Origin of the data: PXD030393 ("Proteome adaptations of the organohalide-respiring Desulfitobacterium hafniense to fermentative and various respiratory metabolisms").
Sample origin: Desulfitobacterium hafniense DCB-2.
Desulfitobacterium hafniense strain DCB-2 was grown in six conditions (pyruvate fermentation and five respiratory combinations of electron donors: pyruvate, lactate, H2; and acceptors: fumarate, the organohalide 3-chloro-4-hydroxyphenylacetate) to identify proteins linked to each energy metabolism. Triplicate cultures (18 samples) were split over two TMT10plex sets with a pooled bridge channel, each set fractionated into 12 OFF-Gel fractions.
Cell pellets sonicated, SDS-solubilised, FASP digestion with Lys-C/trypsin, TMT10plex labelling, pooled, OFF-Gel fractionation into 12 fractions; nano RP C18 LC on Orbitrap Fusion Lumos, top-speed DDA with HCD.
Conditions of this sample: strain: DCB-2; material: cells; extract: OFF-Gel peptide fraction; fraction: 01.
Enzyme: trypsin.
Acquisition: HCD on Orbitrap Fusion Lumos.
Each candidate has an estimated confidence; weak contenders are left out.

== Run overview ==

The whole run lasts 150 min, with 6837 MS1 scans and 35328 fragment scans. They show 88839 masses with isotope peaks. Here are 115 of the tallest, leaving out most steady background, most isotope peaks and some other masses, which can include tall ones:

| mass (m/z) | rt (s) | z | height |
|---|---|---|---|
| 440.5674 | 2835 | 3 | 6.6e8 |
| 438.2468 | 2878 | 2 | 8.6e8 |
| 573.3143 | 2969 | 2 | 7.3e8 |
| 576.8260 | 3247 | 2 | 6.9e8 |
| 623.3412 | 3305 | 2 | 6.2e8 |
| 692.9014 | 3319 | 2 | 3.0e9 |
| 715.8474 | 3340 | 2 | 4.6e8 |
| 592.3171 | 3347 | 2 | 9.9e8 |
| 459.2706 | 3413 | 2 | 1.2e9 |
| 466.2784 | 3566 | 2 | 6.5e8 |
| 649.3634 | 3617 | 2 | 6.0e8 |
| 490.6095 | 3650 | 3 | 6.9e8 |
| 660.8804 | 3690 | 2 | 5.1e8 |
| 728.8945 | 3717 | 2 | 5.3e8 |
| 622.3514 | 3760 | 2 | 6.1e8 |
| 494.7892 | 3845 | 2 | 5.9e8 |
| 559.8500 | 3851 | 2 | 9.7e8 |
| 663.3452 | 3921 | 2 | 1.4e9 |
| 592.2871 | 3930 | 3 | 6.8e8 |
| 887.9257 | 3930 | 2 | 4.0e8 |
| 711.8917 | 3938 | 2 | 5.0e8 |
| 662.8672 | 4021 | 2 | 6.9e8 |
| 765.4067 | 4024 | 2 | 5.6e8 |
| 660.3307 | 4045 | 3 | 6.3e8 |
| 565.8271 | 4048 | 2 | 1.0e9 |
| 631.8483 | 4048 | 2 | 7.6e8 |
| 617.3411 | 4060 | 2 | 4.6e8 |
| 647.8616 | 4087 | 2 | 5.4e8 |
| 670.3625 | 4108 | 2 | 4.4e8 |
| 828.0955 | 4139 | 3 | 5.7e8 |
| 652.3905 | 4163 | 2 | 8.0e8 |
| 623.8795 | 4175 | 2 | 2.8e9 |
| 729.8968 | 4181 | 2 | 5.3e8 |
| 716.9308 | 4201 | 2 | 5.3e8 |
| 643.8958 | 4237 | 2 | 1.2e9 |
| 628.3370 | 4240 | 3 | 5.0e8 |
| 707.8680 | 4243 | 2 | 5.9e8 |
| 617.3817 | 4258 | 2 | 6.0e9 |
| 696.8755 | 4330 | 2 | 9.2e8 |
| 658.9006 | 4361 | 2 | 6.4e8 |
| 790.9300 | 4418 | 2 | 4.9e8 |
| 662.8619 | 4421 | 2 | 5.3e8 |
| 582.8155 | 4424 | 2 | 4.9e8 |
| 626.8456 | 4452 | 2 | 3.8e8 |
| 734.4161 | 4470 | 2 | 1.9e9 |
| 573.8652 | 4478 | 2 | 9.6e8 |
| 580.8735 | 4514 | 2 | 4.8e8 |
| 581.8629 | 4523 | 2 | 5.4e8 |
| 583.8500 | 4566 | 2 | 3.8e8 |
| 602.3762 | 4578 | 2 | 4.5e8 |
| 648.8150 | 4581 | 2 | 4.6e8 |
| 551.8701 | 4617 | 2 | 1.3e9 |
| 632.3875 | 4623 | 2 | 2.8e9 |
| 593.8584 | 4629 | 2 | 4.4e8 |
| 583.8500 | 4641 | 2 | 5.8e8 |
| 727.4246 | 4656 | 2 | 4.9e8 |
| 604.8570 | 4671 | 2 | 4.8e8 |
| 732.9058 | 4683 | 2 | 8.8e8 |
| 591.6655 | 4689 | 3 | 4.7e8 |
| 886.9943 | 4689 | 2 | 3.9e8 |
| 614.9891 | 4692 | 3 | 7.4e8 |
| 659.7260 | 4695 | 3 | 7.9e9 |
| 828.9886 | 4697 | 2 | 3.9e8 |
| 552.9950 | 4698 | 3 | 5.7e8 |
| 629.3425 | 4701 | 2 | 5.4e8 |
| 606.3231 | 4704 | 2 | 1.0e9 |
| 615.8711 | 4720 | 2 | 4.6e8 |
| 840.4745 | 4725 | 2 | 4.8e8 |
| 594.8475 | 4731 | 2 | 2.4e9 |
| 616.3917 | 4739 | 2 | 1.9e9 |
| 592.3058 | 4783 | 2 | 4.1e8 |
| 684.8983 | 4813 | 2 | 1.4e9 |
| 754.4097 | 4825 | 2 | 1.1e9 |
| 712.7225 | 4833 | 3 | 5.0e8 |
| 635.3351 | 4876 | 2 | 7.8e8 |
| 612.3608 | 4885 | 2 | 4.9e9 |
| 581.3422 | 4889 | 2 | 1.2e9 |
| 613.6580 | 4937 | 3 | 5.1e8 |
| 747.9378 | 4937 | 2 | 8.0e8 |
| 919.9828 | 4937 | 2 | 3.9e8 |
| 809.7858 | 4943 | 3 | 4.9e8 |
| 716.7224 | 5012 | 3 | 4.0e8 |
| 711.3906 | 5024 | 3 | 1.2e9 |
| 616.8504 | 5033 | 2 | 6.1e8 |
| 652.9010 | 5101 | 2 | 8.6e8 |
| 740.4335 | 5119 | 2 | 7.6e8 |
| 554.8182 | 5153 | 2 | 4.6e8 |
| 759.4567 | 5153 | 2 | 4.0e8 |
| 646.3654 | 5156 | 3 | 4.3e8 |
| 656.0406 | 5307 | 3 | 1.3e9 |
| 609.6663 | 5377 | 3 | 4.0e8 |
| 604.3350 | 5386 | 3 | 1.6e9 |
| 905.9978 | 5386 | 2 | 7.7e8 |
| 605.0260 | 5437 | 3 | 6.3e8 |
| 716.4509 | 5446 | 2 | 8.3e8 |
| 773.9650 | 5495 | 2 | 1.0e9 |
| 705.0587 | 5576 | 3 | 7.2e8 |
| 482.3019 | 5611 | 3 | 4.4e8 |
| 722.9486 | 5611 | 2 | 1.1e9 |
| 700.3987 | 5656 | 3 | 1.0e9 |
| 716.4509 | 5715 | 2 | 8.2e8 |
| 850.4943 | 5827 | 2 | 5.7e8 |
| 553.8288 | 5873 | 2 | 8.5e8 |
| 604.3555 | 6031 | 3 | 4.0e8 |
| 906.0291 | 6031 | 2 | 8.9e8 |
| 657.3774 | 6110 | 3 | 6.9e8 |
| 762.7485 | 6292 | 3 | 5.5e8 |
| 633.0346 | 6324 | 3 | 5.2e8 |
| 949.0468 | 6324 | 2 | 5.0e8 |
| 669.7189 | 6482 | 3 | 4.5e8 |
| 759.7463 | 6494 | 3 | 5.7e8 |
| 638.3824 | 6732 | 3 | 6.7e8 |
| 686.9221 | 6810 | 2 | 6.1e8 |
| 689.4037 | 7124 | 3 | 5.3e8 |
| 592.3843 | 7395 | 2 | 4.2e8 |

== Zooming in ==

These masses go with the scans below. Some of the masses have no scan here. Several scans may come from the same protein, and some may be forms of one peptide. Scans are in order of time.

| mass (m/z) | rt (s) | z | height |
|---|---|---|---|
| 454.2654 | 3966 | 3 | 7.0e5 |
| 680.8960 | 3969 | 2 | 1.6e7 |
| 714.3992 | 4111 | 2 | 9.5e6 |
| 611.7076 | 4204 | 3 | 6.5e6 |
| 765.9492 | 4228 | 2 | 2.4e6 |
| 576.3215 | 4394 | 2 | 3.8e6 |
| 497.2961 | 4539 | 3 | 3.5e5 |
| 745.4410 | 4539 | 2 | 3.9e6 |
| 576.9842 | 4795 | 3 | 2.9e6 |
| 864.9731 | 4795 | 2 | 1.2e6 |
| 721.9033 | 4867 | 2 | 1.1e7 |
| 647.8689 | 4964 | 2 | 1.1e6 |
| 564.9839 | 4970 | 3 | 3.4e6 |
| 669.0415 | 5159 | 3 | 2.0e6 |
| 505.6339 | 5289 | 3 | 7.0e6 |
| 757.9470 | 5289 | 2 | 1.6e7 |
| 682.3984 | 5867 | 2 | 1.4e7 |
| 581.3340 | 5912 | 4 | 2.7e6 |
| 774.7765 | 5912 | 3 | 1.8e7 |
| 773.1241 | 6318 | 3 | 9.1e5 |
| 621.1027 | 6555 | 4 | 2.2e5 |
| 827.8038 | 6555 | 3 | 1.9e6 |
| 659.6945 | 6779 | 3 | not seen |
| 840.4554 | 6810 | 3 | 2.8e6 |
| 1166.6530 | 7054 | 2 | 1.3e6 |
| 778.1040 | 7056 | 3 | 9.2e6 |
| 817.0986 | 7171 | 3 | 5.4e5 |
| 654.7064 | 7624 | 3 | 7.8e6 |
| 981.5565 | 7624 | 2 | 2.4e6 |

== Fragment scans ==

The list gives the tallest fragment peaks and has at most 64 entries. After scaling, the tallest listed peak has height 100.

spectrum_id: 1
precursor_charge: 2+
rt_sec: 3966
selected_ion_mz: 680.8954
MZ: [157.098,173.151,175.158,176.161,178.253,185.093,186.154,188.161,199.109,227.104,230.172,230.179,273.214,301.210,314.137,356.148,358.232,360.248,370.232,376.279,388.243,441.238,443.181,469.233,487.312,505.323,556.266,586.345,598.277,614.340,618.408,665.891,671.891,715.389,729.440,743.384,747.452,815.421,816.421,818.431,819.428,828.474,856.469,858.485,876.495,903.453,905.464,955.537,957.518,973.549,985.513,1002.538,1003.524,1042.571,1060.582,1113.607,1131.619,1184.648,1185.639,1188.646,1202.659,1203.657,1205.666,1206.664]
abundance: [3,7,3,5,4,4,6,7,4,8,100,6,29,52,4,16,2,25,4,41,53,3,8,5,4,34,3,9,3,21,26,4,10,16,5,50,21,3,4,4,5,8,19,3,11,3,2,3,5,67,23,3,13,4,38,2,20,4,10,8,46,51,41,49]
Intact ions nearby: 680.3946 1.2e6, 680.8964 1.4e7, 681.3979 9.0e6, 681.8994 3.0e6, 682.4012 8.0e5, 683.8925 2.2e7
Proposed sequence: (tmt)-ASPEEIEK(tmt)
Reliability: 99%
Other contenders: none
From: RNA binding S1 domain protein (Dhaf_2903, B8FYK3)
Peak assignments:
- 157.098: internal-SP-CO
- 185.093: internal-SP
- 199.109: internal-PE-CO
- 227.104: internal-PE
- 230.172: intact tag
- 273.214: a_1
- 301.210: b_1
- 314.137: internal-SPE
- 356.148: internal-PEE
- 360.248: a_2
- 370.232: b_2-H2O
- 376.279: y_1
- 388.243: b_2
- 443.181: internal-SPEE
- 469.233: internal-PEEI
- 487.312: y_2-H2O
- 505.323: y_2
- 586.345: a_4
- 598.277: internal-PEEIE
- 614.340: b_4
- 618.408: y_3
- 671.891: precursor-H2O 2+
- 715.389: a_5
- 729.440: y_4-H2O
- 743.384: b_5
- 747.452: y_4
- 828.474: a_6
- 856.469: b_6
- 858.485: y_5-H2O
- 876.495: y_5
- 955.537: y_6-H2O
- 957.518: a_7
- 973.549: y_6
- 985.513: b_7
- 1042.571: y_7-H2O
- 1060.582: y_7

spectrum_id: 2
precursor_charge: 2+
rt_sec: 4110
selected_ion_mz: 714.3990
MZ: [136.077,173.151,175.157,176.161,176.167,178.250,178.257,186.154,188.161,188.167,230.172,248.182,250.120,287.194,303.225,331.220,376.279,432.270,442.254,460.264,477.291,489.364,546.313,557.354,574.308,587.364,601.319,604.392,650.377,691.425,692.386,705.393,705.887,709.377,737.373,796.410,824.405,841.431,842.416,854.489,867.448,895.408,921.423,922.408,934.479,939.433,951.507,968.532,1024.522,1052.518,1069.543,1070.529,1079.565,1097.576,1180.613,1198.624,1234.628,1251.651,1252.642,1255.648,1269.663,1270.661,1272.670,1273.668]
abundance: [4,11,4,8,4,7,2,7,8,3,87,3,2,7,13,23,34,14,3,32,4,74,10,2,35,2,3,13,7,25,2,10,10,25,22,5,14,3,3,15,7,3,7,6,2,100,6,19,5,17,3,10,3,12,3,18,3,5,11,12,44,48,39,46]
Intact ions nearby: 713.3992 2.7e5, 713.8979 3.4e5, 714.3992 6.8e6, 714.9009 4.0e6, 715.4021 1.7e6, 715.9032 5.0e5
Proposed sequence: (tmt)-TENYSDLK(tmt)
Reliability: 99%
Other contenders: none
From: RNA binding S1 domain protein (Dhaf_2903, B8FYK3)
Peak assignments:
- 136.077: Y immonium
- 230.172: intact tag
- 303.225: a_1
- 331.220: b_1
- 376.279: y_1
- 432.270: a_2
- 442.254: b_2-H2O
- 460.264: b_2
- 489.364: y_2
- 546.313: a_3
- 574.308: b_3
- 587.364: y_3-NH3
- 604.392: y_3
- 691.425: y_4
- 705.393: precursor-H2O 2+
- 705.887: precursor-NH3 2+
- 709.377: a_4
- 737.373: b_4
- 796.410: a_5
- 824.405: b_5
- 854.489: y_5
- 921.423: b_6-H2O
- 922.408: b_6-NH3
- 939.433: b_6
- 951.507: y_6-NH3
- 968.532: y_6
- 1024.522: a_7
- 1052.518: b_7
- 1079.565: y_7-H2O
- 1097.576: y_7

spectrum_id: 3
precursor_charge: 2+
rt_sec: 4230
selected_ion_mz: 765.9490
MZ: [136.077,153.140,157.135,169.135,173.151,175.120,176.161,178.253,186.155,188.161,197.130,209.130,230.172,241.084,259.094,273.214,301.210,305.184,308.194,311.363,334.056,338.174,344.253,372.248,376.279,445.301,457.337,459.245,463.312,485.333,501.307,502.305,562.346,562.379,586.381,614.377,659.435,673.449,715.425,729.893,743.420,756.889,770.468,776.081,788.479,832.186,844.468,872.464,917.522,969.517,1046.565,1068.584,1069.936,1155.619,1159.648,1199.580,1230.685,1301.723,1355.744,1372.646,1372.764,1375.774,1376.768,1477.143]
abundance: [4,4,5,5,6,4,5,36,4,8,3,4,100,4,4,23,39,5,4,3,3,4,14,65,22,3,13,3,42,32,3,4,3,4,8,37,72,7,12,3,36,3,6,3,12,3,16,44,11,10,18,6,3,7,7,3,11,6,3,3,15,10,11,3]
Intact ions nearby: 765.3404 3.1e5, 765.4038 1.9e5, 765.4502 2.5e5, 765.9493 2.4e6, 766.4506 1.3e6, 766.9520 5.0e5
Proposed sequence: (tmt)-AAIEEEPVSK(tmt)
Reliability: 99%
Other contenders: none
From: Flagellar biosynthesis protein FlhF (Dhaf_4133, B8FTQ0)
Peak assignments:
- 169.135: internal-PV-CO
- 197.130: internal-PV
- 230.172: intact tag
- 241.084: internal-EE-H2O
- 259.094: internal-EE
- 273.214: a_1
- 301.210: b_1
- 344.253: a_2
- 372.248: b_2
- 376.279: y_1
- 445.301: y_2-H2O
- 457.337: a_3
- 463.312: y_2
- 485.333: b_3
- 562.379: y_3
- 586.381: a_4
- 614.377: b_4
- 659.435: y_4
- 715.425: a_5
- 743.420: b_5
- 770.468: y_5-H2O
- 788.479: y_5
- 844.468: a_6
- 872.464: b_6
- 917.522: y_6
- 969.517: b_7
- 1046.565: y_7
- 1068.584: b_8
- 1155.619: b_9
- 1159.648: y_8
- 1230.685: y_9

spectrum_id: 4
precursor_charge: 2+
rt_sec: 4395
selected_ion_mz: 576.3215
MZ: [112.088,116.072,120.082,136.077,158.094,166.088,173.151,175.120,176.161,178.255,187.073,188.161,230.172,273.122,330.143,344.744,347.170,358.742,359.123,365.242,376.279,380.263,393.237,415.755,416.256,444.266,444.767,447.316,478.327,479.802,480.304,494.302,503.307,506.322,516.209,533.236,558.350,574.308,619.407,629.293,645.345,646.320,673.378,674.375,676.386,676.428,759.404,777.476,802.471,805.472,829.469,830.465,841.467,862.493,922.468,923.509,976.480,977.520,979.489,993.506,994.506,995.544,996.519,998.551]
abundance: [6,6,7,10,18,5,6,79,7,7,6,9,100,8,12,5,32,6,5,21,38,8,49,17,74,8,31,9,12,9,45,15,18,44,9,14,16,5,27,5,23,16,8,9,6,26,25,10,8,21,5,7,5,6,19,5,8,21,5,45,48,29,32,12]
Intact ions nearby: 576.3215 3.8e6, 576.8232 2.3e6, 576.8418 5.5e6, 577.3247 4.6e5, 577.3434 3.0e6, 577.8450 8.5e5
Proposed sequence: (tmt)-YILGEGDR
Reliability: 99%
Other contenders: none
From: Flagellar biosynthesis protein FlhF (Dhaf_4133, B8FTQ0)
Peak assignments:
- 112.088: R-NH3 immonium
- 136.077: Y immonium
- 158.094: y_1-NH3
- 175.120: y_1
- 230.172: intact tag
- 273.122: y_2-NH3
- 330.143: y_3-NH3
- 347.170: y_3
- 359.123: internal-GEGD
- 365.242: a_1
- 393.237: b_1
- 478.327: a_2
- 506.322: b_2
- 516.209: y_5-NH3
- 533.236: y_5
- 619.407: b_3
- 629.293: y_6-NH3
- 646.320: y_6
- 676.428: b_4
- 759.404: y_7
- 777.476: a_5
- 805.472: b_5
- 862.493: b_6
- 977.520: b_7

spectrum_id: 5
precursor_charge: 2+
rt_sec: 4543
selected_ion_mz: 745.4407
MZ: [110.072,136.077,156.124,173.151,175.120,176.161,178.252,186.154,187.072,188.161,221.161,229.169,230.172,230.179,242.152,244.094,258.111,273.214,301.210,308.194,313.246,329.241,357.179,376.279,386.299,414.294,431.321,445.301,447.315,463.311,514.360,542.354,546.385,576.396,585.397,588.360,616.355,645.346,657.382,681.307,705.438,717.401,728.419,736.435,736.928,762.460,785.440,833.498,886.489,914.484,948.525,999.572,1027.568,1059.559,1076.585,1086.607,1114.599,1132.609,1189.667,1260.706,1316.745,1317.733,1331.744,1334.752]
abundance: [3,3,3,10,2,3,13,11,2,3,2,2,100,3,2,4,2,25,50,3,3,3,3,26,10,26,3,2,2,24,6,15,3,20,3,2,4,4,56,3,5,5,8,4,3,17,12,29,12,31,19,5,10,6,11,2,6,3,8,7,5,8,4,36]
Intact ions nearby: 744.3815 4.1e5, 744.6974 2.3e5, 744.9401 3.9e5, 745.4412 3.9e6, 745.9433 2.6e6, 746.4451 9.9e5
Proposed sequence: (tmt)-ALQDAGELSK(tmt)
Reliability: 99%
Other contenders: none
From: NMT1/THI5 like domain protein (Dhaf_4555, B8FWQ8)
Peak assignments:
- 187.072: internal-DA
- 230.172: intact tag
- 242.152: internal-LQ
- 244.094: internal-QD
- 258.111: internal-AGE
- 273.214: a_1
- 301.210: b_1
- 357.179: internal-LQD
- 376.279: y_1
- 386.299: a_2
- 414.294: b_2
- 445.301: y_2-H2O
- 463.311: y_2
- 514.360: a_3
- 542.354: b_3
- 576.396: y_3
- 657.382: b_4
- 705.438: y_4
- 728.419: b_5
- 736.435: precursor-H2O 2+
- 736.928: precursor-NH3 2+
- 762.460: y_5
- 785.440: b_6
- 833.498: y_6
- 886.489: a_7
- 914.484: b_7
- 948.525: y_7
- 999.572: a_8
- 1027.568: b_8
- 1059.559: y_8-NH3
- 1076.585: y_8
- 1086.607: a_9
- 1114.599: b_9
- 1189.667: y_9

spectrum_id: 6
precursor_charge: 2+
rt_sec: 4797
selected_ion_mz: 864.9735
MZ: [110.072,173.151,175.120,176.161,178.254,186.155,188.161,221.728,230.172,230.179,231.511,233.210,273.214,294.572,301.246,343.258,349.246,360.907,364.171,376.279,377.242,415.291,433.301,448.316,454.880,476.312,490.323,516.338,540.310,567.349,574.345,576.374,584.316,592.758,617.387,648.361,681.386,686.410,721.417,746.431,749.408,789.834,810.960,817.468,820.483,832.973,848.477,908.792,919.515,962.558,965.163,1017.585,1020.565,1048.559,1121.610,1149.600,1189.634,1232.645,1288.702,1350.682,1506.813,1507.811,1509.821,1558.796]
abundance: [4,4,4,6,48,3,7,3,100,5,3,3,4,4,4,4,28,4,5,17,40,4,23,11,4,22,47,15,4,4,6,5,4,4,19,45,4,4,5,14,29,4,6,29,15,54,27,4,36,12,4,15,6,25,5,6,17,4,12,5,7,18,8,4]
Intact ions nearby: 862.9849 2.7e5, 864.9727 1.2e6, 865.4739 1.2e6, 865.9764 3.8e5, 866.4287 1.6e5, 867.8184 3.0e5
Proposed sequence: (tmt)-FVGDTVAETM(ox)GK(tmt)
Reliability: 99%
Other contenders: none
From: Flagellar biosynthesis protein FlhF (Dhaf_4133, B8FTQ0)
Peak assignments:
- 230.172: intact tag
- 349.246: a_1
- 376.279: y_1
- 377.242: b_1
- 415.291: y_2-H2O
- 433.301: y_2
- 448.316: a_2
- 476.312: b_2
- 516.338: y_3-CH4SO
- 617.387: y_4-CH4SO
- 648.361: b_4
- 681.386: y_4
- 721.417: a_5
- 746.431: y_5-CH4SO
- 749.408: b_5
- 817.468: y_6-CH4SO
- 820.483: a_6
- 832.973: precursor-CH4SO 2+
- 848.477: b_6
- 919.515: b_7
- 1017.585: y_8-CH4SO
- 1020.565: a_8
- 1048.559: b_8
- 1121.610: a_9
- 1149.600: b_9
- 1189.634: y_10-CH4SO
- 1232.645: b_10-CH4SO
- 1288.702: y_11-CH4SO

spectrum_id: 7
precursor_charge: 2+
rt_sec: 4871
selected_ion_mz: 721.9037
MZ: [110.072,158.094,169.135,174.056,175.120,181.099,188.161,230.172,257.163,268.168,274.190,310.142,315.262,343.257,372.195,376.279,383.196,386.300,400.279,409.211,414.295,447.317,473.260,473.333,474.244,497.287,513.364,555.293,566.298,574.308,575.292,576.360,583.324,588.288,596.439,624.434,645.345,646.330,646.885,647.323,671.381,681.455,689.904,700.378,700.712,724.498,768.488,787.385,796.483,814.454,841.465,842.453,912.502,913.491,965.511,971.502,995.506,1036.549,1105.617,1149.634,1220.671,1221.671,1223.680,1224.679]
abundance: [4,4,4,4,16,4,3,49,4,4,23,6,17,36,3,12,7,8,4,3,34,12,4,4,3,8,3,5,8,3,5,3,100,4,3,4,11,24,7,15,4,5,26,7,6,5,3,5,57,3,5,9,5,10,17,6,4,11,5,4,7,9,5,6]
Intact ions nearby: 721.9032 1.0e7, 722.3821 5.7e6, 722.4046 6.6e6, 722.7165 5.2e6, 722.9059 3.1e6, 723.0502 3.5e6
Proposed sequence: (tmt)-LAPLGDPM(ox)EVR
Reliability: 99%
Other contenders: none
From: Ferrous iron transport protein B (Dhaf_0292, B8G0U1)
Peak assignments:
- 158.094: y_1-NH3
- 175.120: y_1
- 230.172: intact tag
- 257.163: y_2-NH3
- 268.168: internal-PLG
- 274.190: y_2
- 315.262: a_1
- 343.257: b_1
- 383.196: internal-PLGD
- 386.300: a_2
- 414.295: b_2
- 583.324: y_5-CH4SO
- 596.439: a_4
- 624.434: b_4
- 647.323: y_5
- 681.455: b_5
- 689.904: precursor-CH4SO 2+
- 768.488: a_6
- 796.483: b_6
- 965.511: y_9-CH4SO
- 1036.549: y_10-CH4SO
- 1105.617: b_9-CH4SO

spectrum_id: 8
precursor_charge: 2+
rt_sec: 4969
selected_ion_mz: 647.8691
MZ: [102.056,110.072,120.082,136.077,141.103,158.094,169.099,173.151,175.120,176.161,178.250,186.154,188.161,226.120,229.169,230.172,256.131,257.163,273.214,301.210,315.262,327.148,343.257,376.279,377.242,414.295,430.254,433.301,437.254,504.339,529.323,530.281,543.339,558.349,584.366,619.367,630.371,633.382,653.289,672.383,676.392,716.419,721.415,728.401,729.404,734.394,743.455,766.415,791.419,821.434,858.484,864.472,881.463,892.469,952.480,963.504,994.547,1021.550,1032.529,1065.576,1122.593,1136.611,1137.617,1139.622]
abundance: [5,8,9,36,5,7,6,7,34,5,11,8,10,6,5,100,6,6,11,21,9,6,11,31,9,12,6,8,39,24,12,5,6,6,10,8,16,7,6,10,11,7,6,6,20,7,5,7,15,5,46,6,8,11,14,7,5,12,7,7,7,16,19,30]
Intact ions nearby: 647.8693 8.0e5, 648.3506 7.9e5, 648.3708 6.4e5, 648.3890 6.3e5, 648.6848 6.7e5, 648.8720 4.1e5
Proposed sequence: (tmt)-LGETIDYVR
Reliability: 50%
Other contenders: (tmt)-LGETLDYVR (prob. 50%)
From: AMP-dependent synthetase/ligase domain-containing protein (Dhaf_3140, B8G0A2)
Peak assignments for the first candidate:
- 102.056: E immonium
- 136.077: Y immonium
- 158.094: y_1-NH3
- 175.120: y_1
- 230.172: intact tag
- 257.163: y_2-NH3
- 315.262: a_1
- 343.257: b_1
- 437.254: y_3
- 529.323: b_3
- 630.371: b_4
- 743.455: b_5
- 766.415: y_6
- 858.484: b_6
- 952.480: y_8
- 1021.550: b_7

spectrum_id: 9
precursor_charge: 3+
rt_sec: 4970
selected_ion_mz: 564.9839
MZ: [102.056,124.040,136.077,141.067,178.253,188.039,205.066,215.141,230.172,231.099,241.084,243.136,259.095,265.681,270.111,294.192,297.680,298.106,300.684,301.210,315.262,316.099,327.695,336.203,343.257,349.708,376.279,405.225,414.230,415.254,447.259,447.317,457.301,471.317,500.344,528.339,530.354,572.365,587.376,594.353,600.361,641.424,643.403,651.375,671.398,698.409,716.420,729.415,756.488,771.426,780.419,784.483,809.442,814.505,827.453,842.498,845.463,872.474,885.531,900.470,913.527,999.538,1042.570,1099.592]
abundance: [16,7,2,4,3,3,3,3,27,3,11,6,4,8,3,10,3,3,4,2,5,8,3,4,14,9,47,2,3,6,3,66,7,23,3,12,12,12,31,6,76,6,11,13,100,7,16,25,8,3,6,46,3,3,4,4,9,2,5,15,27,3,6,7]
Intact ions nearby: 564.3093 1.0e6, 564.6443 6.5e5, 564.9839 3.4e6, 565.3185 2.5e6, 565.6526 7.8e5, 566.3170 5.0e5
Proposed sequence: (tmt)-LQEALEEGM(ox)AK(tmt)
Reliability: 99%
Other contenders: none
From: Transposase (Dhaf_2384, B8FTH9)
Peak assignments:
- 102.056: E immonium
- 205.066: internal-GM(ox)
- 215.141: internal-LE-CO
- 230.172: intact tag
- 231.099: internal-EE-CO
- 241.084: internal-EE-H2O
- 243.136: internal-LE
- 259.095: internal-EE
- 265.681: y_3-CH4SO 2+
- 297.680: y_3 2+
- 315.262: a_1
- 343.257: b_1
- 376.279: y_1
- 447.317: y_2
- 471.317: b_2
- 530.354: y_3-CH4SO
- 572.365: a_3
- 587.376: y_4-CH4SO
- 594.353: y_3
- 600.361: b_3
- 643.403: a_4
- 651.375: y_4
- 671.398: b_4
- 716.420: y_5-CH4SO
- 756.488: a_5
- 780.419: y_5
- 784.483: b_5
- 845.463: y_6-CH4SO
- 885.531: a_6
- 913.527: b_6
- 1042.570: b_7
- 1099.592: b_8

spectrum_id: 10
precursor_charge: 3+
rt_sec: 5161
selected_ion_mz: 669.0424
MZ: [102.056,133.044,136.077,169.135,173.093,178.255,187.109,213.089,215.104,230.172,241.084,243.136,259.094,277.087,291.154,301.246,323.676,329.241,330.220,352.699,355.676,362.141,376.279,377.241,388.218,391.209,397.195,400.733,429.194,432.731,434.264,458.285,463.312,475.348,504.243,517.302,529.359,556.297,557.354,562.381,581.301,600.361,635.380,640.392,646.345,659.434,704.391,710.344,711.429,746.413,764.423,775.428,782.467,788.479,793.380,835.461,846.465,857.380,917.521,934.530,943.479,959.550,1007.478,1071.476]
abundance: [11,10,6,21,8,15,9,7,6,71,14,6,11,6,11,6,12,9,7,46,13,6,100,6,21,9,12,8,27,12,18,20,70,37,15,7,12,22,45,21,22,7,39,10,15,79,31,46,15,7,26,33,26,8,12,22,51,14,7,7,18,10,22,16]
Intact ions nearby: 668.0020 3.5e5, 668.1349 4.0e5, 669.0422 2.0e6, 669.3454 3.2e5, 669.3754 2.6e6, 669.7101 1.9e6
Against scan 3, the neutral mass is about 474.22 Da heavier. Recurring here: that scan's y_1, y_2, y_3, y_4, y_5 and y_6. Shifted by that mass: scan 3's b_1 to 775.428 (b_5 here), b_2 to 846.465 (b_6 here), b_3 to 959.550 (b_7 here).
Proposed sequence: (tmt)-VEVM(ox)AAIEEEPVSK(tmt)
Reliability: 99%
Other contenders: none
From: Flagellar biosynthesis protein FlhF (Dhaf_4133, B8FTQ0)
Peak assignments:
- 102.056: E immonium
- 230.172: intact tag
- 301.246: a_1
- 329.241: b_1
- 330.220: y_4 2+
- 376.279: y_1
- 458.285: b_2
- 463.312: y_2
- 529.359: a_3
- 557.354: b_3
- 562.381: y_3
- 640.392: b_4-CH4SO
- 659.434: y_4
- 704.391: b_4
- 711.429: b_5-CH4SO
- 775.428: b_5
- 782.467: b_6-CH4SO
- 788.479: y_5
- 846.465: b_6
- 917.521: y_6
- 959.550: b_7
Looks chimeric with: (tmt)-FGM(ox)EM(ox)VDVAEC(cam)VK(tmt), 3+, precursor 669.01. Ions: b_2 434.264, y_2 475.348, b_3 581.301, y_3 635.380, b_4 710.344, y_4 764.423, y_5 835.461, b_5 857.380, y_6 934.530, b_7 1071.476

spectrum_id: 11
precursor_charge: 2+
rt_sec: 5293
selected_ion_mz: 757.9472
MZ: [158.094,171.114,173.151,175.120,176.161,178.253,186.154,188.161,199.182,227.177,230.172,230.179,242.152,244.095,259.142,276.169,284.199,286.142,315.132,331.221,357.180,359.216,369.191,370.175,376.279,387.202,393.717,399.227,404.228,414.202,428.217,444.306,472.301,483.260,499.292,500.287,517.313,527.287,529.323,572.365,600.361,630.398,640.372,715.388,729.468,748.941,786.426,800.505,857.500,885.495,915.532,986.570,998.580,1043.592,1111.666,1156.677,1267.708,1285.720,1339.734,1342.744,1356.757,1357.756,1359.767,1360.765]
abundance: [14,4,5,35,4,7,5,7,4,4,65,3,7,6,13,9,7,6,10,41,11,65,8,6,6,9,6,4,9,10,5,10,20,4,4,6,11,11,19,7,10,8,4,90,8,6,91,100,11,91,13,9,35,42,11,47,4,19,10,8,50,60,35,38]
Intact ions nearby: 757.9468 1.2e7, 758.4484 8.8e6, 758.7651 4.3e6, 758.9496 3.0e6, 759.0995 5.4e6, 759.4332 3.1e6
Proposed sequence: (tmt)-ELGADAVILQTR
Reliability: 99%
Other contenders: none
From: Flagellar biosynthesis protein FlhF (Dhaf_4133, B8FTQ0)
Peak assignments:
- 158.094: y_1-NH3
- 171.114: internal-LG
- 175.120: y_1
- 199.182: internal-IL-CO
- 227.177: internal-IL
- 230.172: intact tag
- 242.152: internal-LQ
- 244.095: internal-GAD
- 259.142: y_2-NH3
- 276.169: y_2
- 284.199: internal-AVI
- 286.142: internal-DAV
- 315.132: internal-GADA
- 331.221: a_1
- 357.180: internal-LGAD
- 359.216: b_1
- 387.202: y_3-NH3
- 399.227: internal-DAVI
- 404.228: y_3
- 444.306: a_2
- 472.301: b_2
- 500.287: y_4-NH3
- 517.313: y_4
- 529.323: b_3
- 572.365: a_4
- 600.361: b_4
- 630.398: y_5
- 715.388: b_5
- 729.468: y_6
- 748.941: precursor-H2O 2+
- 786.426: b_6
- 800.505: y_7
- 857.500: a_7
- 885.495: b_7
- 915.532: y_8
- 986.570: y_9
- 998.580: b_8
- 1043.592: y_10
- 1111.666: b_9
- 1156.677: y_11

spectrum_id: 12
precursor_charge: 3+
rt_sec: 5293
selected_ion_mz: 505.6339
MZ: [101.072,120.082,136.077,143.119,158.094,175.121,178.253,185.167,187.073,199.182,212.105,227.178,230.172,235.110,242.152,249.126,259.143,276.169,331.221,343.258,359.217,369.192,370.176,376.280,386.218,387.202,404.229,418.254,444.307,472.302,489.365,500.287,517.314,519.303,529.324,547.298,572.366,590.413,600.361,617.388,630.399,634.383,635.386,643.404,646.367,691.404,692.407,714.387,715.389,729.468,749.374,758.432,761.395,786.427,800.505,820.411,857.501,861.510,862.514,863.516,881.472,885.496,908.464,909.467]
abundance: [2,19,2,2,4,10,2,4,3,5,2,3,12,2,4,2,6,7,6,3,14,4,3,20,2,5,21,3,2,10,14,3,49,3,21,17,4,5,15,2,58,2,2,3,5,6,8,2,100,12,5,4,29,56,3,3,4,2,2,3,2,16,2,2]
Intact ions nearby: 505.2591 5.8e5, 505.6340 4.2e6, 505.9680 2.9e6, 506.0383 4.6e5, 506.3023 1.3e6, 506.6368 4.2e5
The same neutral mass as scan 11, in a different charge state and at about the same time. Recurring here: that scan's b_7, y_1, y_2, y_3, y_4, y_5, y_6 and y_7.
Proposed sequence: (tmt)-ELGADAVILQTR
Reliability: 99%
Other contenders: none
From: Flagellar biosynthesis protein FlhF (Dhaf_4133, B8FTQ0)
Peak assignments:
- 101.072: Q immonium
- 158.094: y_1-NH3
- 175.121: y_1
- 187.073: internal-AD
- 199.182: internal-IL-CO
- 227.178: internal-IL
- 230.172: intact tag
- 242.152: internal-LQ
- 259.143: y_2-NH3
- 276.169: y_2
- 331.221: a_1
- 359.217: b_1
- 386.218: y_3-H2O
- 387.202: y_3-NH3
- 404.229: y_3
- 444.307: a_2
- 472.302: b_2
- 500.287: y_4-NH3
- 517.314: y_4
- 529.324: b_3
- 572.366: a_4
- 600.361: b_4
- 630.399: y_5
- 715.389: b_5
- 729.468: y_6
- 758.432: a_6
- 786.427: b_6
- 800.505: y_7
- 857.501: a_7
- 885.496: b_7

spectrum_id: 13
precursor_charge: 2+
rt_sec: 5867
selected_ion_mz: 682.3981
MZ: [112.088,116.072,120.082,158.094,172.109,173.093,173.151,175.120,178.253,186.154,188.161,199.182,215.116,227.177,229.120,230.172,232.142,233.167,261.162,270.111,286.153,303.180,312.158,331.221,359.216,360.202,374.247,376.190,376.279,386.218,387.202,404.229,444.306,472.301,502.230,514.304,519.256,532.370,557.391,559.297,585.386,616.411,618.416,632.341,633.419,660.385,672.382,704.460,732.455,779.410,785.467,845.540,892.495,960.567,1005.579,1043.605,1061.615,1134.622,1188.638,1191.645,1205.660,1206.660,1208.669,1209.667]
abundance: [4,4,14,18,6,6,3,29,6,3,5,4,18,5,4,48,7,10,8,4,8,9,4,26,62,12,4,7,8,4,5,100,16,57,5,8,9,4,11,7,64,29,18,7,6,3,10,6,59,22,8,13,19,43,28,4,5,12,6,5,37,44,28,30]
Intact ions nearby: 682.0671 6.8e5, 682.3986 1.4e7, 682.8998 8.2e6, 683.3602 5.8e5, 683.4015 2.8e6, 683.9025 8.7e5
Proposed sequence: (tmt)-ELIFIDTAGR
Reliability: 99%
Other contenders: none
From: Flagellar biosynthesis protein FlhF (Dhaf_4133, B8FTQ0)
Peak assignments:
- 112.088: R-NH3 immonium
- 120.082: F immonium
- 158.094: y_1-NH3
- 173.093: internal-TA
- 175.120: y_1
- 199.182: internal-LI-CO
- 215.116: y_2-NH3
- 227.177: internal-LI
- 229.120: internal-ID
- 230.172: intact tag
- 232.142: y_2
- 233.167: internal-IF-CO
- 261.162: internal-IF
- 286.153: y_3-NH3
- 303.180: y_3
- 331.221: a_1
- 359.216: b_1
- 374.247: internal-LIF
- 376.190: internal-FID
- 386.218: y_4-H2O
- 387.202: y_4-NH3
- 404.229: y_4
- 444.306: a_2
- 472.301: b_2
- 502.230: y_5-NH3
- 519.256: y_5
- 557.391: a_3
- 585.386: b_3
- 632.341: y_6
- 704.460: a_4
- 732.455: b_4
- 779.410: y_7
- 845.540: b_5
- 892.495: y_8
- 960.567: b_6
- 1005.579: y_9
- 1043.605: b_7-H2O
- 1061.615: b_7

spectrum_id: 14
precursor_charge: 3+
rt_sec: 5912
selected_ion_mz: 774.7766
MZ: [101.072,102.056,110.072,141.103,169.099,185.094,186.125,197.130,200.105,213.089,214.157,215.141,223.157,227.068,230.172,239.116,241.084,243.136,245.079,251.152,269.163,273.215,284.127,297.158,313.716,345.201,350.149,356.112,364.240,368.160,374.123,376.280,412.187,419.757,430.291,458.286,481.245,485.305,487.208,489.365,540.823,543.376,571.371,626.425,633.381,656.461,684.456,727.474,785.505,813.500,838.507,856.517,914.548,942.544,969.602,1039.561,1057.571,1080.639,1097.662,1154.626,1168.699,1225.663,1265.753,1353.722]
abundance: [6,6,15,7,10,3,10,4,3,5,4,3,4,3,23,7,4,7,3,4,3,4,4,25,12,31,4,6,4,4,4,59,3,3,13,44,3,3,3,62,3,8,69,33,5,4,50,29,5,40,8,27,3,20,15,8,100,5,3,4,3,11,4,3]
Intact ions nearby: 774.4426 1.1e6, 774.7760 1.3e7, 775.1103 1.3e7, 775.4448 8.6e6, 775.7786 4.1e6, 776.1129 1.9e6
Proposed sequence: (tmt)-DIILEEDPAQIETHLK(tmt)
Reliability: 99%
Other contenders: none
From: Methyl-accepting chemotaxis sensory transducer (Dhaf_3774, B8FRN0)
Peak assignments:
- 101.072: Q immonium
- 102.056: E immonium
- 110.072: H immonium
- 141.103: internal-PA-CO
- 169.099: internal-PA
- 185.094: internal-DP-CO
- 200.105: internal-AQ
- 213.089: internal-DP
- 215.141: internal-LE-CO
- 223.157: internal-HL-CO
- 227.068: internal-ED-H2O
- 230.172: intact tag
- 239.116: internal-TH
- 243.136: internal-LE
- 245.079: internal-ED
- 251.152: internal-HL
- 284.127: internal-DPA
- 297.158: internal-PAQ
- 313.716: y_3 2+
- 345.201: b_1
- 350.149: internal-ETH-H2O
- 356.112: internal-EED-H2O
- 364.240: y_4 2+
- 368.160: internal-ETH
- 374.123: internal-EED
- 376.280: y_1
- 412.187: internal-DPAQ
- 419.757: y_5-H2O 2+
- 430.291: a_2
- 458.286: b_2
- 481.245: internal-IETH
- 485.305: y_6 2+
- 487.208: internal-LEED
- 489.365: y_2
- 540.823: y_7-NH3 2+
- 543.376: a_3
- 571.371: b_3
- 626.425: y_3
- 633.381: y_9 2+
- 656.461: a_4
- 684.456: b_4
- 727.474: y_4
- 785.505: a_5
- 813.500: b_5
- 838.507: y_5-H2O
- 856.517: y_5
- 914.548: a_6
- 942.544: b_6
- 969.602: y_6
- 1039.561: b_7-H2O
- 1057.571: b_7
- 1080.639: y_7-NH3
- 1097.662: y_7
- 1154.626: b_8
- 1168.699: y_8
- 1225.663: b_9
- 1265.753: y_9
- 1353.722: b_10

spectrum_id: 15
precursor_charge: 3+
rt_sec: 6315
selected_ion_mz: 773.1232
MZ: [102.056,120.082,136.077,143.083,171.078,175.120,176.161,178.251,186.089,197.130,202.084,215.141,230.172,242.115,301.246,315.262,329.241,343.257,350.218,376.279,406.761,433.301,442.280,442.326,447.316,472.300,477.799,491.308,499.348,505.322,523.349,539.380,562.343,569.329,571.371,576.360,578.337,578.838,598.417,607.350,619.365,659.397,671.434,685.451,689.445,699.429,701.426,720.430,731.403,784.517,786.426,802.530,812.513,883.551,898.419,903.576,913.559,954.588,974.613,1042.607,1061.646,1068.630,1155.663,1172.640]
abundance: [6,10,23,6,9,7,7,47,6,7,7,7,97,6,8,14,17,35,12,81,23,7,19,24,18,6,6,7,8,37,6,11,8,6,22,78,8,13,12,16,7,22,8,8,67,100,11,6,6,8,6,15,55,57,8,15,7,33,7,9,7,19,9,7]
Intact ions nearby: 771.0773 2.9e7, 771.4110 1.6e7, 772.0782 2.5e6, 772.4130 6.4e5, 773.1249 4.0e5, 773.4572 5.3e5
Proposed sequence: (tmt)-VIEQIAANSTSATLIAEK(tmt)
Reliability: 99%
Other contenders: none
From: Methyl-accepting chemotaxis sensory transducer (Dhaf_3774, B8FRN0)
Peak assignments:
- 102.056: E immonium
- 143.083: internal-AA
- 186.089: internal-AN
- 197.130: internal-TL-H2O
- 202.084: internal-NS
- 215.141: internal-TL
- 230.172: intact tag
- 301.246: a_1
- 329.241: b_1
- 376.279: y_1
- 442.326: b_2
- 505.322: y_2
- 571.371: b_3
- 576.360: y_3
- 671.434: y_4-H2O
- 689.445: y_4
- 699.429: b_4
- 784.517: y_5-H2O
- 802.530: y_5
- 812.513: b_5
- 883.551: b_6
- 903.576: y_6
- 954.588: b_7
- 974.613: y_7
- 1061.646: y_8
- 1068.630: b_8
- 1155.663: b_9

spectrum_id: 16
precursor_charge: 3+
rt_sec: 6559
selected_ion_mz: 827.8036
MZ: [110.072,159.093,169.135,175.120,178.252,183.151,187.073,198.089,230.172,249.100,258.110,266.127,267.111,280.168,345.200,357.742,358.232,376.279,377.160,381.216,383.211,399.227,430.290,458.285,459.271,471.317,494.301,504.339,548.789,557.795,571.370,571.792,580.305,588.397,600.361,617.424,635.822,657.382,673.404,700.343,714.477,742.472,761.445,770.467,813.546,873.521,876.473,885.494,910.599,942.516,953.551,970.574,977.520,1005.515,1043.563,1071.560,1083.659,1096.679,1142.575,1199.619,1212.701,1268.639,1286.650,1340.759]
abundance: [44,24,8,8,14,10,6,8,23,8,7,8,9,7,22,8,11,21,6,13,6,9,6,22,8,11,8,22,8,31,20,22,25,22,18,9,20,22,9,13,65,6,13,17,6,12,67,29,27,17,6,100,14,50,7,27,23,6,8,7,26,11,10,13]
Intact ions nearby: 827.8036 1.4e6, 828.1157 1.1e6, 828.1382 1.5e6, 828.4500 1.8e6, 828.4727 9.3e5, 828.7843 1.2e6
Proposed sequence: (tmt)-QIEGLDGEQSVWPVPLQK(tmt)
Reliability: 99%
Other contenders: none
From: Flagellar biosynthesis protein FlhF (Dhaf_4133, B8FTQ0)
Peak assignments:
- 159.093: W immonium
- 230.172: intact tag
- 357.742: y_4 2+
- 358.232: b_1
- 376.279: y_1
- 383.211: internal-VWP
- 471.317: b_2
- 504.339: y_2
- 600.361: b_3
- 617.424: y_3
- 657.382: b_4
- 714.477: y_4
- 742.472: a_5
- 761.445: y_11-H2O 2+
- 770.467: b_5
- 813.546: y_5
- 885.494: b_6
- 910.599: y_6
- 942.516: b_7
- 1043.563: a_8
- 1071.560: b_8
- 1096.679: y_7
- 1199.619: b_9
- 1268.639: b_10-H2O
- 1286.650: b_10

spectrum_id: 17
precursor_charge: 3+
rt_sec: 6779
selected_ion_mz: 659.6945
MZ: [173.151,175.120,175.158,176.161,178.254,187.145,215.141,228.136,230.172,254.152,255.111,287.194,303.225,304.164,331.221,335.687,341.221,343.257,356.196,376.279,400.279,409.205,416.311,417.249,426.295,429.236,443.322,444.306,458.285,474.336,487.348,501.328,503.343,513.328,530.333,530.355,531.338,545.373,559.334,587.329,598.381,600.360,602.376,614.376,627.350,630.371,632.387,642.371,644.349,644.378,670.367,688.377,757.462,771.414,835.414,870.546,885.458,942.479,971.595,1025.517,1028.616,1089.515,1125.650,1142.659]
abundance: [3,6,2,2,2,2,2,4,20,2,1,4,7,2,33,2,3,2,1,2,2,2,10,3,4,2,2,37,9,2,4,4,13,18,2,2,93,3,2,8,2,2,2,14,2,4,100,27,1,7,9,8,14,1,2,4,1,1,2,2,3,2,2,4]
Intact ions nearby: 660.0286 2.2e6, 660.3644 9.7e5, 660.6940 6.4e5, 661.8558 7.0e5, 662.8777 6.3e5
Proposed sequence: (tmt)-LDETM(ox)GGGTILNLLER
Reliability: 99%
Other contenders: none
From: Flagellar biosynthesis protein FlhF (Dhaf_4133, B8FTQ0)
Peak assignments:
- 175.120: y_1
- 230.172: intact tag
- 304.164: y_2
- 343.257: b_1
- 417.249: y_3
- 458.285: b_2
- 530.333: y_4
- 559.334: a_3
- 587.329: b_3
- 627.350: y_5-NH3
- 644.378: y_5
- 670.367: b_4-H2O
- 688.377: b_4
- 757.462: y_6
- 771.414: b_5-CH4SO
- 835.414: b_5
- 870.546: y_7
- 885.458: b_7-CH4SO
- 942.479: b_8-CH4SO
- 971.595: y_8
- 1028.616: y_9
- 1089.515: b_9-H2O
- 1142.659: y_11

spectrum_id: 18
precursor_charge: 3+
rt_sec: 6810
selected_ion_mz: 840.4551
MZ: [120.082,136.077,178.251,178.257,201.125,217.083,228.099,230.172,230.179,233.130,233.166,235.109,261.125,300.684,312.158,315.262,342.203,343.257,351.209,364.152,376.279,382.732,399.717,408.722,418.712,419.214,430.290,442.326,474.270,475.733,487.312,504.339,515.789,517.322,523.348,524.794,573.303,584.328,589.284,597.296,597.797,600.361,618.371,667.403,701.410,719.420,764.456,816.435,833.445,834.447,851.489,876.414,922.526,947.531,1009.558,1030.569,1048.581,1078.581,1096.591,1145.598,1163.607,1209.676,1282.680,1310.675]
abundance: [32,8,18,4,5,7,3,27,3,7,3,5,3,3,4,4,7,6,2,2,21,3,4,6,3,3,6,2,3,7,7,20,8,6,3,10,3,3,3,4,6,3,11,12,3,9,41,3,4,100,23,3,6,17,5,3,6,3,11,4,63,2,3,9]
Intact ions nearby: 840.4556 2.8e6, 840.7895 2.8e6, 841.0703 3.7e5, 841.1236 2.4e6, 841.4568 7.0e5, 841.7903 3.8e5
Proposed sequence: (tmt)-LSSTTDITDFLSSASPYQK(tmt)
Reliability: 99%
Other contenders: none
From: RNA binding S1 domain protein (Dhaf_2903, B8FYK3)
Peak assignments:
- 120.082: F immonium
- 136.077: Y immonium
- 201.125: internal-LS
- 217.083: internal-TD
- 230.172: intact tag
- 233.130: internal-PY-CO
- 261.125: internal-PY
- 315.262: a_1
- 343.257: b_1
- 364.152: internal-TDF
- 376.279: y_1
- 382.732: y_4 2+
- 430.290: b_2
- 487.312: y_2-NH3
- 504.339: y_2
- 517.322: b_3
- 600.361: b_4-H2O
- 618.371: b_4
- 667.403: y_3
- 701.410: b_5-H2O
- 719.420: b_5
- 764.456: y_4
- 816.435: b_6-H2O
- 834.447: b_6
- 851.489: y_5
- 922.526: y_6
- 947.531: b_7
- 1009.558: y_7
- 1030.569: b_8-H2O
- 1048.581: b_8
- 1078.581: y_8-H2O
- 1096.591: y_8
- 1145.598: b_9-H2O
- 1163.607: b_9
- 1209.676: y_9
- 1282.680: a_10
- 1310.675: b_10

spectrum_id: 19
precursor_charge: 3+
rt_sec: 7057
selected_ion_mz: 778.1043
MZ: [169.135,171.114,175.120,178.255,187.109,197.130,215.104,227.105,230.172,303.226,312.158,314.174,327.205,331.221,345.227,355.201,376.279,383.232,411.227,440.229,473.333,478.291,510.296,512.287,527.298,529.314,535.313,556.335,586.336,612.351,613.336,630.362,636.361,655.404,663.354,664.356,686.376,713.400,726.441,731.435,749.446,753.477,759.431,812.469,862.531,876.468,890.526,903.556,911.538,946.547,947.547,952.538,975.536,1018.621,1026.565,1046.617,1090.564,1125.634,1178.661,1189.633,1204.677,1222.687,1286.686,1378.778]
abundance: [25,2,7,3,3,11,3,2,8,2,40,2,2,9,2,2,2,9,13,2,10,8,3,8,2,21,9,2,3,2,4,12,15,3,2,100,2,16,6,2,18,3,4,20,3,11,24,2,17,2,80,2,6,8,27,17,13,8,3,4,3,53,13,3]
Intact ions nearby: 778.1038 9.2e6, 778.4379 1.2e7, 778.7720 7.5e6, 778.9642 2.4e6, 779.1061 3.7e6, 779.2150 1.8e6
Proposed sequence: (tmt)-TFGEIIGVPVDVVM(ox)TPSGLR
Reliability: 99%
Other contenders: none
From: Flagellar biosynthesis protein FlhF (Dhaf_4133, B8FTQ0)
Peak assignments:
- 169.135: internal-VP-CO
- 171.114: internal-IG
- 175.120: y_1
- 187.109: internal-VD-CO
- 197.130: internal-VP
- 215.104: internal-VD
- 230.172: intact tag
- 303.226: a_1
- 312.158: internal-PVD
- 314.174: internal-VDV
- 331.221: b_1
- 345.227: y_3
- 355.201: internal-PSGL
- 411.227: internal-VPVD
- 478.291: b_2
- 510.296: internal-PVDVV
- 512.287: y_5-NH3
- 529.314: y_5
- 535.313: b_3
- 612.351: y_6-H2O
- 613.336: y_6-NH3
- 630.362: y_6
- 636.361: a_4
- 664.356: b_4
- 713.400: y_7-CH4SO
- 759.431: b_5-H2O
- 812.469: y_8-CH4SO
- 862.531: a_6
- 876.468: y_8
- 890.526: b_6
- 911.538: y_9-CH4SO
- 947.547: b_7
- 975.536: y_9
- 1018.621: a_8
- 1026.565: y_10-CH4SO
- 1046.617: b_8
- 1090.564: y_10
- 1125.634: y_11-CH4SO
- 1189.633: y_11
- 1222.687: y_12-CH4SO
- 1286.686: y_12
- 1378.778: y_14-CH4SO
Looks chimeric with: (tmt)-TPGAVAPEVNGLPPASITNPSLVIIPK(tmt), 4+, precursor 778.47. Ions: y_1 376.279, y_2 473.333, b_4 556.335, b_5 655.404, b_6 726.441, b_8 952.538

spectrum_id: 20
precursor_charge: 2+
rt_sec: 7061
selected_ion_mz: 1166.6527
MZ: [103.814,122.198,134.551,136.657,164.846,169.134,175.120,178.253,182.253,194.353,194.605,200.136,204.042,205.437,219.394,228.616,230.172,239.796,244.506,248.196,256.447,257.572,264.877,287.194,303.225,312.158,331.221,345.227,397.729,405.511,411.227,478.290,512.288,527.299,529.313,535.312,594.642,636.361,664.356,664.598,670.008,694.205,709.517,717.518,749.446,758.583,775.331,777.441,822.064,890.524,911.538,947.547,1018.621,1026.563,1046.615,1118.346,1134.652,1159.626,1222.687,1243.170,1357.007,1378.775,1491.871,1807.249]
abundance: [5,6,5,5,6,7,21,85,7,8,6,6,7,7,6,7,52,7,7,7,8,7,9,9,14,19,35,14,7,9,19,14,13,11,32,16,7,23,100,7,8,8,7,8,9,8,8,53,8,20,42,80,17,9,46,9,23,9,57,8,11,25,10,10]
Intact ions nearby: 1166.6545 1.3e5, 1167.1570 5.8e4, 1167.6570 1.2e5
Same neutral mass as scan 19, at another charge and at about the same time. Recurring here: that scan's b_3, b_4, b_6, b_7, b_8, y_1, y_3 and y_5.
Proposed sequence: (tmt)-TFGEIIGVPVDVVM(ox)TPSGLR
Reliability: 99%
Other contenders: none
From: Flagellar biosynthesis protein FlhF (Dhaf_4133, B8FTQ0)
Peak assignments:
- 175.120: y_1
- 230.172: intact tag
- 303.225: a_1
- 312.158: internal-PVD
- 331.221: b_1
- 345.227: y_3
- 411.227: internal-VPVD
- 478.290: b_2
- 512.288: y_5-NH3
- 529.313: y_5
- 535.312: b_3
- 636.361: a_4
- 664.356: b_4
- 749.446: a_5
- 777.441: b_5
- 890.524: b_6
- 911.538: y_9-CH4SO
- 947.547: b_7
- 1018.621: a_8
- 1026.563: y_10-CH4SO
- 1046.615: b_8
- 1134.652: precursor-CH4SO 2+
- 1222.687: y_12-CH4SO
- 1378.775: y_14-CH4SO
- 1491.871: y_15-CH4SO

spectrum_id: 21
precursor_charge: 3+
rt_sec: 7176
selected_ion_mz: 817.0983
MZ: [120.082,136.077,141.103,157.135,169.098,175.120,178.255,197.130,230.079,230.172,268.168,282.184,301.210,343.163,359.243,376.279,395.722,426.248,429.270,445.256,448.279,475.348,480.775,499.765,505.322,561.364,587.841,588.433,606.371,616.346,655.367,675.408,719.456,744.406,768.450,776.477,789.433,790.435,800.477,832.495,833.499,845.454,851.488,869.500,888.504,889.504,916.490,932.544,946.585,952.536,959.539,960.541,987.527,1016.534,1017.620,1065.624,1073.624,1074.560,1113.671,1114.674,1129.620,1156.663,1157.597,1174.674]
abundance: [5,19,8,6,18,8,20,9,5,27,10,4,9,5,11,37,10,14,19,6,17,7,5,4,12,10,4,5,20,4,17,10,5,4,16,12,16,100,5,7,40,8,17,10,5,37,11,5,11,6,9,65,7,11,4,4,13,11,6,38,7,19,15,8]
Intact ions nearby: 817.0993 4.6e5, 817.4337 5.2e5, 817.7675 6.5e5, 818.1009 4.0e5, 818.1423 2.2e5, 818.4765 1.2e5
Proposed sequence: (tmt)-AQPELTM(ox)LVM(ox)SAATQAADLAR
Reliability: 99%
Other contenders: none
From: Flagellar biosynthesis protein FlhF (Dhaf_4133, B8FTQ0)
Peak assignments:
- 175.120: y_1
- 230.172: intact tag
- 301.210: b_1
- 359.243: y_3
- 429.270: b_2
- 616.346: y_6
- 655.367: b_4
- 744.406: y_7
- 768.450: b_5
- 845.454: y_8
- 851.488: b_6-H2O
- 869.500: b_6
- 916.490: y_9
- 952.536: b_7-CH4SO
- 987.527: y_10
- 1016.534: b_7
- 1065.624: b_8-CH4SO
- 1074.560: y_11
- 1129.620: b_8
- 1157.597: y_12-CH4SO
Looks chimeric with: (tmt)-AFLNDVAITYPAIGGLTEK(tmt), 3+, precursor 817.81. Ions: y_1 376.279, b_2 448.279, y_2 505.322, b_3 561.364, y_3 606.371, b_4 675.408, y_4 719.456, y_5 776.477, b_5 790.435, y_6 833.499, b_6 889.504, y_7 946.585, b_7 960.541, y_8 1017.620, b_8 1073.624, y_9 1114.674, b_9 1174.674

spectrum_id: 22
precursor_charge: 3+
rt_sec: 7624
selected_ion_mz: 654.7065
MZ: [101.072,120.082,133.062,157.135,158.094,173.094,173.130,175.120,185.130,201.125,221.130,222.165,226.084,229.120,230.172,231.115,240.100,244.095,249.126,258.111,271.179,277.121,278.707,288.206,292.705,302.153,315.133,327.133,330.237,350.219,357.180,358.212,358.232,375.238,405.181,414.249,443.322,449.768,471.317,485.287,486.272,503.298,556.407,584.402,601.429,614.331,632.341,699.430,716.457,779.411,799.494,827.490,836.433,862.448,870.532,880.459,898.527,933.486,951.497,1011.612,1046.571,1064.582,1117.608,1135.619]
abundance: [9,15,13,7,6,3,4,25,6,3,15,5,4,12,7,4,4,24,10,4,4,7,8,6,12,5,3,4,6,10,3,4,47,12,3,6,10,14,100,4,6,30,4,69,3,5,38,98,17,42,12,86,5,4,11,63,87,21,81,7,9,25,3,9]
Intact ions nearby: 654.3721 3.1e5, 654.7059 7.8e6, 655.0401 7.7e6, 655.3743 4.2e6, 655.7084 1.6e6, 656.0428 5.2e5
Proposed sequence: (tmt)-QIIDQALATFEQSLR
Reliability: 99%
Other contenders: none
From: Methyl-accepting chemotaxis sensory transducer (Dhaf_3774, B8FRN0)
Peak assignments:
- 101.072: Q immonium
- 120.082: F immonium
- 157.135: internal-AL-CO
- 158.094: y_1-NH3
- 173.094: internal-AT
- 173.130: internal-SL-CO
- 175.120: y_1
- 185.130: internal-AL
- 201.125: internal-SL
- 221.130: internal-TF-CO
- 229.120: internal-ID
- 230.172: intact tag
- 231.115: internal-TF-H2O
- 240.100: internal-EQ-H2O
- 244.095: internal-DQ
- 249.126: internal-TF
- 258.111: internal-EQ
- 271.179: y_2-NH3
- 277.121: internal-FE
- 288.206: y_2
- 315.133: internal-DQA
- 330.237: a_1
- 357.180: internal-IDQ
- 358.212: y_3-NH3
- 358.232: b_1
- 375.238: y_3
- 405.181: internal-FEQ
- 443.322: a_2
- 471.317: b_2
- 485.287: y_4-H2O
- 486.272: y_4-NH3
- 503.298: y_4
- 556.407: a_3
- 584.402: b_3
- 614.331: y_5-H2O
- 632.341: y_5
- 699.430: b_4
- 779.411: y_6
- 799.494: a_5
- 827.490: b_5
- 862.448: y_7-H2O
- 870.532: a_6
- 880.459: y_7
- 898.527: b_6
- 933.486: y_8-H2O
- 951.497: y_8
- 1011.612: b_7
- 1046.571: y_9-H2O
- 1064.582: y_9
- 1117.608: y_10-H2O
- 1135.619: y_10

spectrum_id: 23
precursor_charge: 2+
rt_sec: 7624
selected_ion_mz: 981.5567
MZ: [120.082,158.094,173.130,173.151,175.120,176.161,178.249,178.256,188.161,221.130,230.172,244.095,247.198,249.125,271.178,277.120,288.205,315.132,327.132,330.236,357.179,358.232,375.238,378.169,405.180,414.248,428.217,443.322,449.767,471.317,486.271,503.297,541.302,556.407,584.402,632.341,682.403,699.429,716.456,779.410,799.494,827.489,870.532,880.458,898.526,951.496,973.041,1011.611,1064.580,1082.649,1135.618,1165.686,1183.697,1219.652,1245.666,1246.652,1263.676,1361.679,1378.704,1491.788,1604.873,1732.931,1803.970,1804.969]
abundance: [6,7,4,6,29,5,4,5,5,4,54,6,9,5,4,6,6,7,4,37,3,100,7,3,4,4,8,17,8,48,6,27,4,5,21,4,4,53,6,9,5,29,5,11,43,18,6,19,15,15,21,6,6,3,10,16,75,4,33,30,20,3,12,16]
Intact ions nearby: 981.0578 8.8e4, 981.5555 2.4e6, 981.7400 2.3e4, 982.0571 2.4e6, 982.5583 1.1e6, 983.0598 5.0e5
Same neutral mass as scan 22, in a different charge state and at about the same time. The peaks in common include scan 22's y_3, y_4, y_5, y_6, y_7, y_8, y_9 and y_10.
Proposed sequence: (tmt)-QIIDQALATFEQSLR
Reliability: 99%
Other contenders: none
From: Methyl-accepting chemotaxis sensory transducer (Dhaf_3774, B8FRN0)
Peak assignments:
- 120.082: F immonium
- 158.094: y_1-NH3
- 175.120: y_1
- 221.130: internal-TF-CO
- 230.172: intact tag
- 244.095: internal-DQ
- 249.125: internal-TF
- 271.178: y_2-NH3
- 277.120: internal-FE
- 288.205: y_2
- 315.132: internal-DQA
- 330.236: a_1
- 357.179: internal-IDQ
- 358.232: b_1
- 375.238: y_3
- 378.169: internal-TFE
- 405.180: internal-FEQ
- 428.217: internal-IDQA
- 443.322: a_2
- 471.317: b_2
- 486.271: y_4-NH3
- 503.297: y_4
- 556.407: a_3
- 584.402: b_3
- 632.341: y_5
- 682.403: b_4-NH3
- 699.429: b_4
- 779.410: y_6
- 799.494: a_5
- 827.489: b_5
- 870.532: a_6
- 880.458: y_7
- 898.526: b_6
- 951.496: y_8
- 973.041: precursor-NH3 2+
- 1011.611: b_7
- 1064.580: y_9
- 1082.649: b_8
- 1135.618: y_10
- 1165.686: b_9-H2O
- 1183.697: b_9
- 1245.666: y_11-H2O
- 1246.652: y_11-NH3
- 1263.676: y_11
- 1361.679: y_12-NH3
- 1378.704: y_12
- 1491.788: y_13
- 1604.873: y_14

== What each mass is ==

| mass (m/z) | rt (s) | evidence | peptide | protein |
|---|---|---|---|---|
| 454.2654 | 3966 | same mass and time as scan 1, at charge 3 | (tmt)-ASPEEIEK(tmt) | RNA binding S1 domain protein (B8FYK3) |
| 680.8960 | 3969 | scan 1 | (tmt)-ASPEEIEK(tmt) | RNA binding S1 domain protein (B8FYK3) |
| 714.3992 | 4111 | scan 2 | (tmt)-TENYSDLK(tmt) | RNA binding S1 domain protein (B8FYK3) |
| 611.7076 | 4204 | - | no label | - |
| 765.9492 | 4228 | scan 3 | (tmt)-AAIEEEPVSK(tmt) | Flagellar biosynthesis protein FlhF (B8FTQ0) |
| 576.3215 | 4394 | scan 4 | (tmt)-YILGEGDR | Flagellar biosynthesis protein FlhF (B8FTQ0) |
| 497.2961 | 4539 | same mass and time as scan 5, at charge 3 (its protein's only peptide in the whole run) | (tmt)-ALQDAGELSK(tmt) | NMT1/THI5 like domain protein (B8FWQ8) (rests on one peptide) |
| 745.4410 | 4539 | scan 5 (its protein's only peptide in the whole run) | (tmt)-ALQDAGELSK(tmt) | NMT1/THI5 like domain protein (B8FWQ8) (rests on one peptide) |
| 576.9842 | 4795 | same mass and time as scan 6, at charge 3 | (tmt)-FVGDTVAETM(ox)GK(tmt) | Flagellar biosynthesis protein FlhF (B8FTQ0) |
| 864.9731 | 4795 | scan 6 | (tmt)-FVGDTVAETM(ox)GK(tmt) | Flagellar biosynthesis protein FlhF (B8FTQ0) |
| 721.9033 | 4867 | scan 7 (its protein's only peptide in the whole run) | (tmt)-LAPLGDPM(ox)EVR | Ferrous iron transport protein B (B8G0U1) (rests on one peptide) |
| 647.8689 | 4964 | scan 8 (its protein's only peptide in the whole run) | (tmt)-LGETIDYVR (I or L uncertain) | AMP-dependent synthetase/ligase domain-containing protein (B8G0A2) (rests on one peptide) |
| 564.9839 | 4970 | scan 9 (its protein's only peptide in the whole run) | (tmt)-LQEALEEGM(ox)AK(tmt) | Transposase (B8FTH9) (rests on one peptide) |
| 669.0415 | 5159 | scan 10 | (tmt)-VEVM(ox)AAIEEEPVSK(tmt) | Flagellar biosynthesis protein FlhF (B8FTQ0) |
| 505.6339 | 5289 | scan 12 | (tmt)-ELGADAVILQTR | Flagellar biosynthesis protein FlhF (B8FTQ0) |
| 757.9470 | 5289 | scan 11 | (tmt)-ELGADAVILQTR | Flagellar biosynthesis protein FlhF (B8FTQ0) |
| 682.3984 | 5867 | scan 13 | (tmt)-ELIFIDTAGR | Flagellar biosynthesis protein FlhF (B8FTQ0) |
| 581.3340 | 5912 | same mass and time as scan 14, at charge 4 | (tmt)-DIILEEDPAQIETHLK(tmt) | Methyl-accepting chemotaxis sensory transducer (B8FRN0) |
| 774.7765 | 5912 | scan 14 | (tmt)-DIILEEDPAQIETHLK(tmt) | Methyl-accepting chemotaxis sensory transducer (B8FRN0) |
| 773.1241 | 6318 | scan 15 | (tmt)-VIEQIAANSTSATLIAEK(tmt) | Methyl-accepting chemotaxis sensory transducer (B8FRN0) |
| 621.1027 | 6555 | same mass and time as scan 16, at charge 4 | (tmt)-QIEGLDGEQSVWPVPLQK(tmt) | Flagellar biosynthesis protein FlhF (B8FTQ0) |
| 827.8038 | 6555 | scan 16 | (tmt)-QIEGLDGEQSVWPVPLQK(tmt) | Flagellar biosynthesis protein FlhF (B8FTQ0) |
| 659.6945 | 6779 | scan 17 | (tmt)-LDETM(ox)GGGTILNLLER | Flagellar biosynthesis protein FlhF (B8FTQ0) |
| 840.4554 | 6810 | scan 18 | (tmt)-LSSTTDITDFLSSASPYQK(tmt) | RNA binding S1 domain protein (B8FYK3) |
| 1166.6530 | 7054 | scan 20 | (tmt)-TFGEIIGVPVDVVM(ox)TPSGLR | Flagellar biosynthesis protein FlhF (B8FTQ0) |
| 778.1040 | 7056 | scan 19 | (tmt)-TFGEIIGVPVDVVM(ox)TPSGLR | Flagellar biosynthesis protein FlhF (B8FTQ0) |
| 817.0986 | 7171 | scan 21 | (tmt)-AQPELTM(ox)LVM(ox)SAATQAADLAR | Flagellar biosynthesis protein FlhF (B8FTQ0) |
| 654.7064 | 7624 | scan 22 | (tmt)-QIIDQALATFEQSLR | Methyl-accepting chemotaxis sensory transducer (B8FRN0) |
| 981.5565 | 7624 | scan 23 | (tmt)-QIIDQALATFEQSLR | Methyl-accepting chemotaxis sensory transducer (B8FRN0) |

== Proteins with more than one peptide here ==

- Scans 1, 2 and 18: 3 peptides of RNA binding S1 domain protein (Dhaf_2903, B8FYK3). These scans cover residues 128-146, 178-185 and 239-246 of its 278 residues.
- Scans 3, 4, 6, 10, 11, 12, 13, 16, 17, 19, 20 and 21: 10 peptides of Flagellar biosynthesis protein FlhF (Dhaf_4133, B8FTQ0). These scans cover residues 6-17, 21-32, 48-61, 137-154, 266-285, 295-304, 322-342, 359-374 and 403-410 of its 412 residues.
- Scans 14, 15, 22 and 23: 3 peptides of Methyl-accepting chemotaxis sensory transducer (Dhaf_3774, B8FRN0). These scans cover residues 72-87, 94-108 and 329-346 of its 574 residues.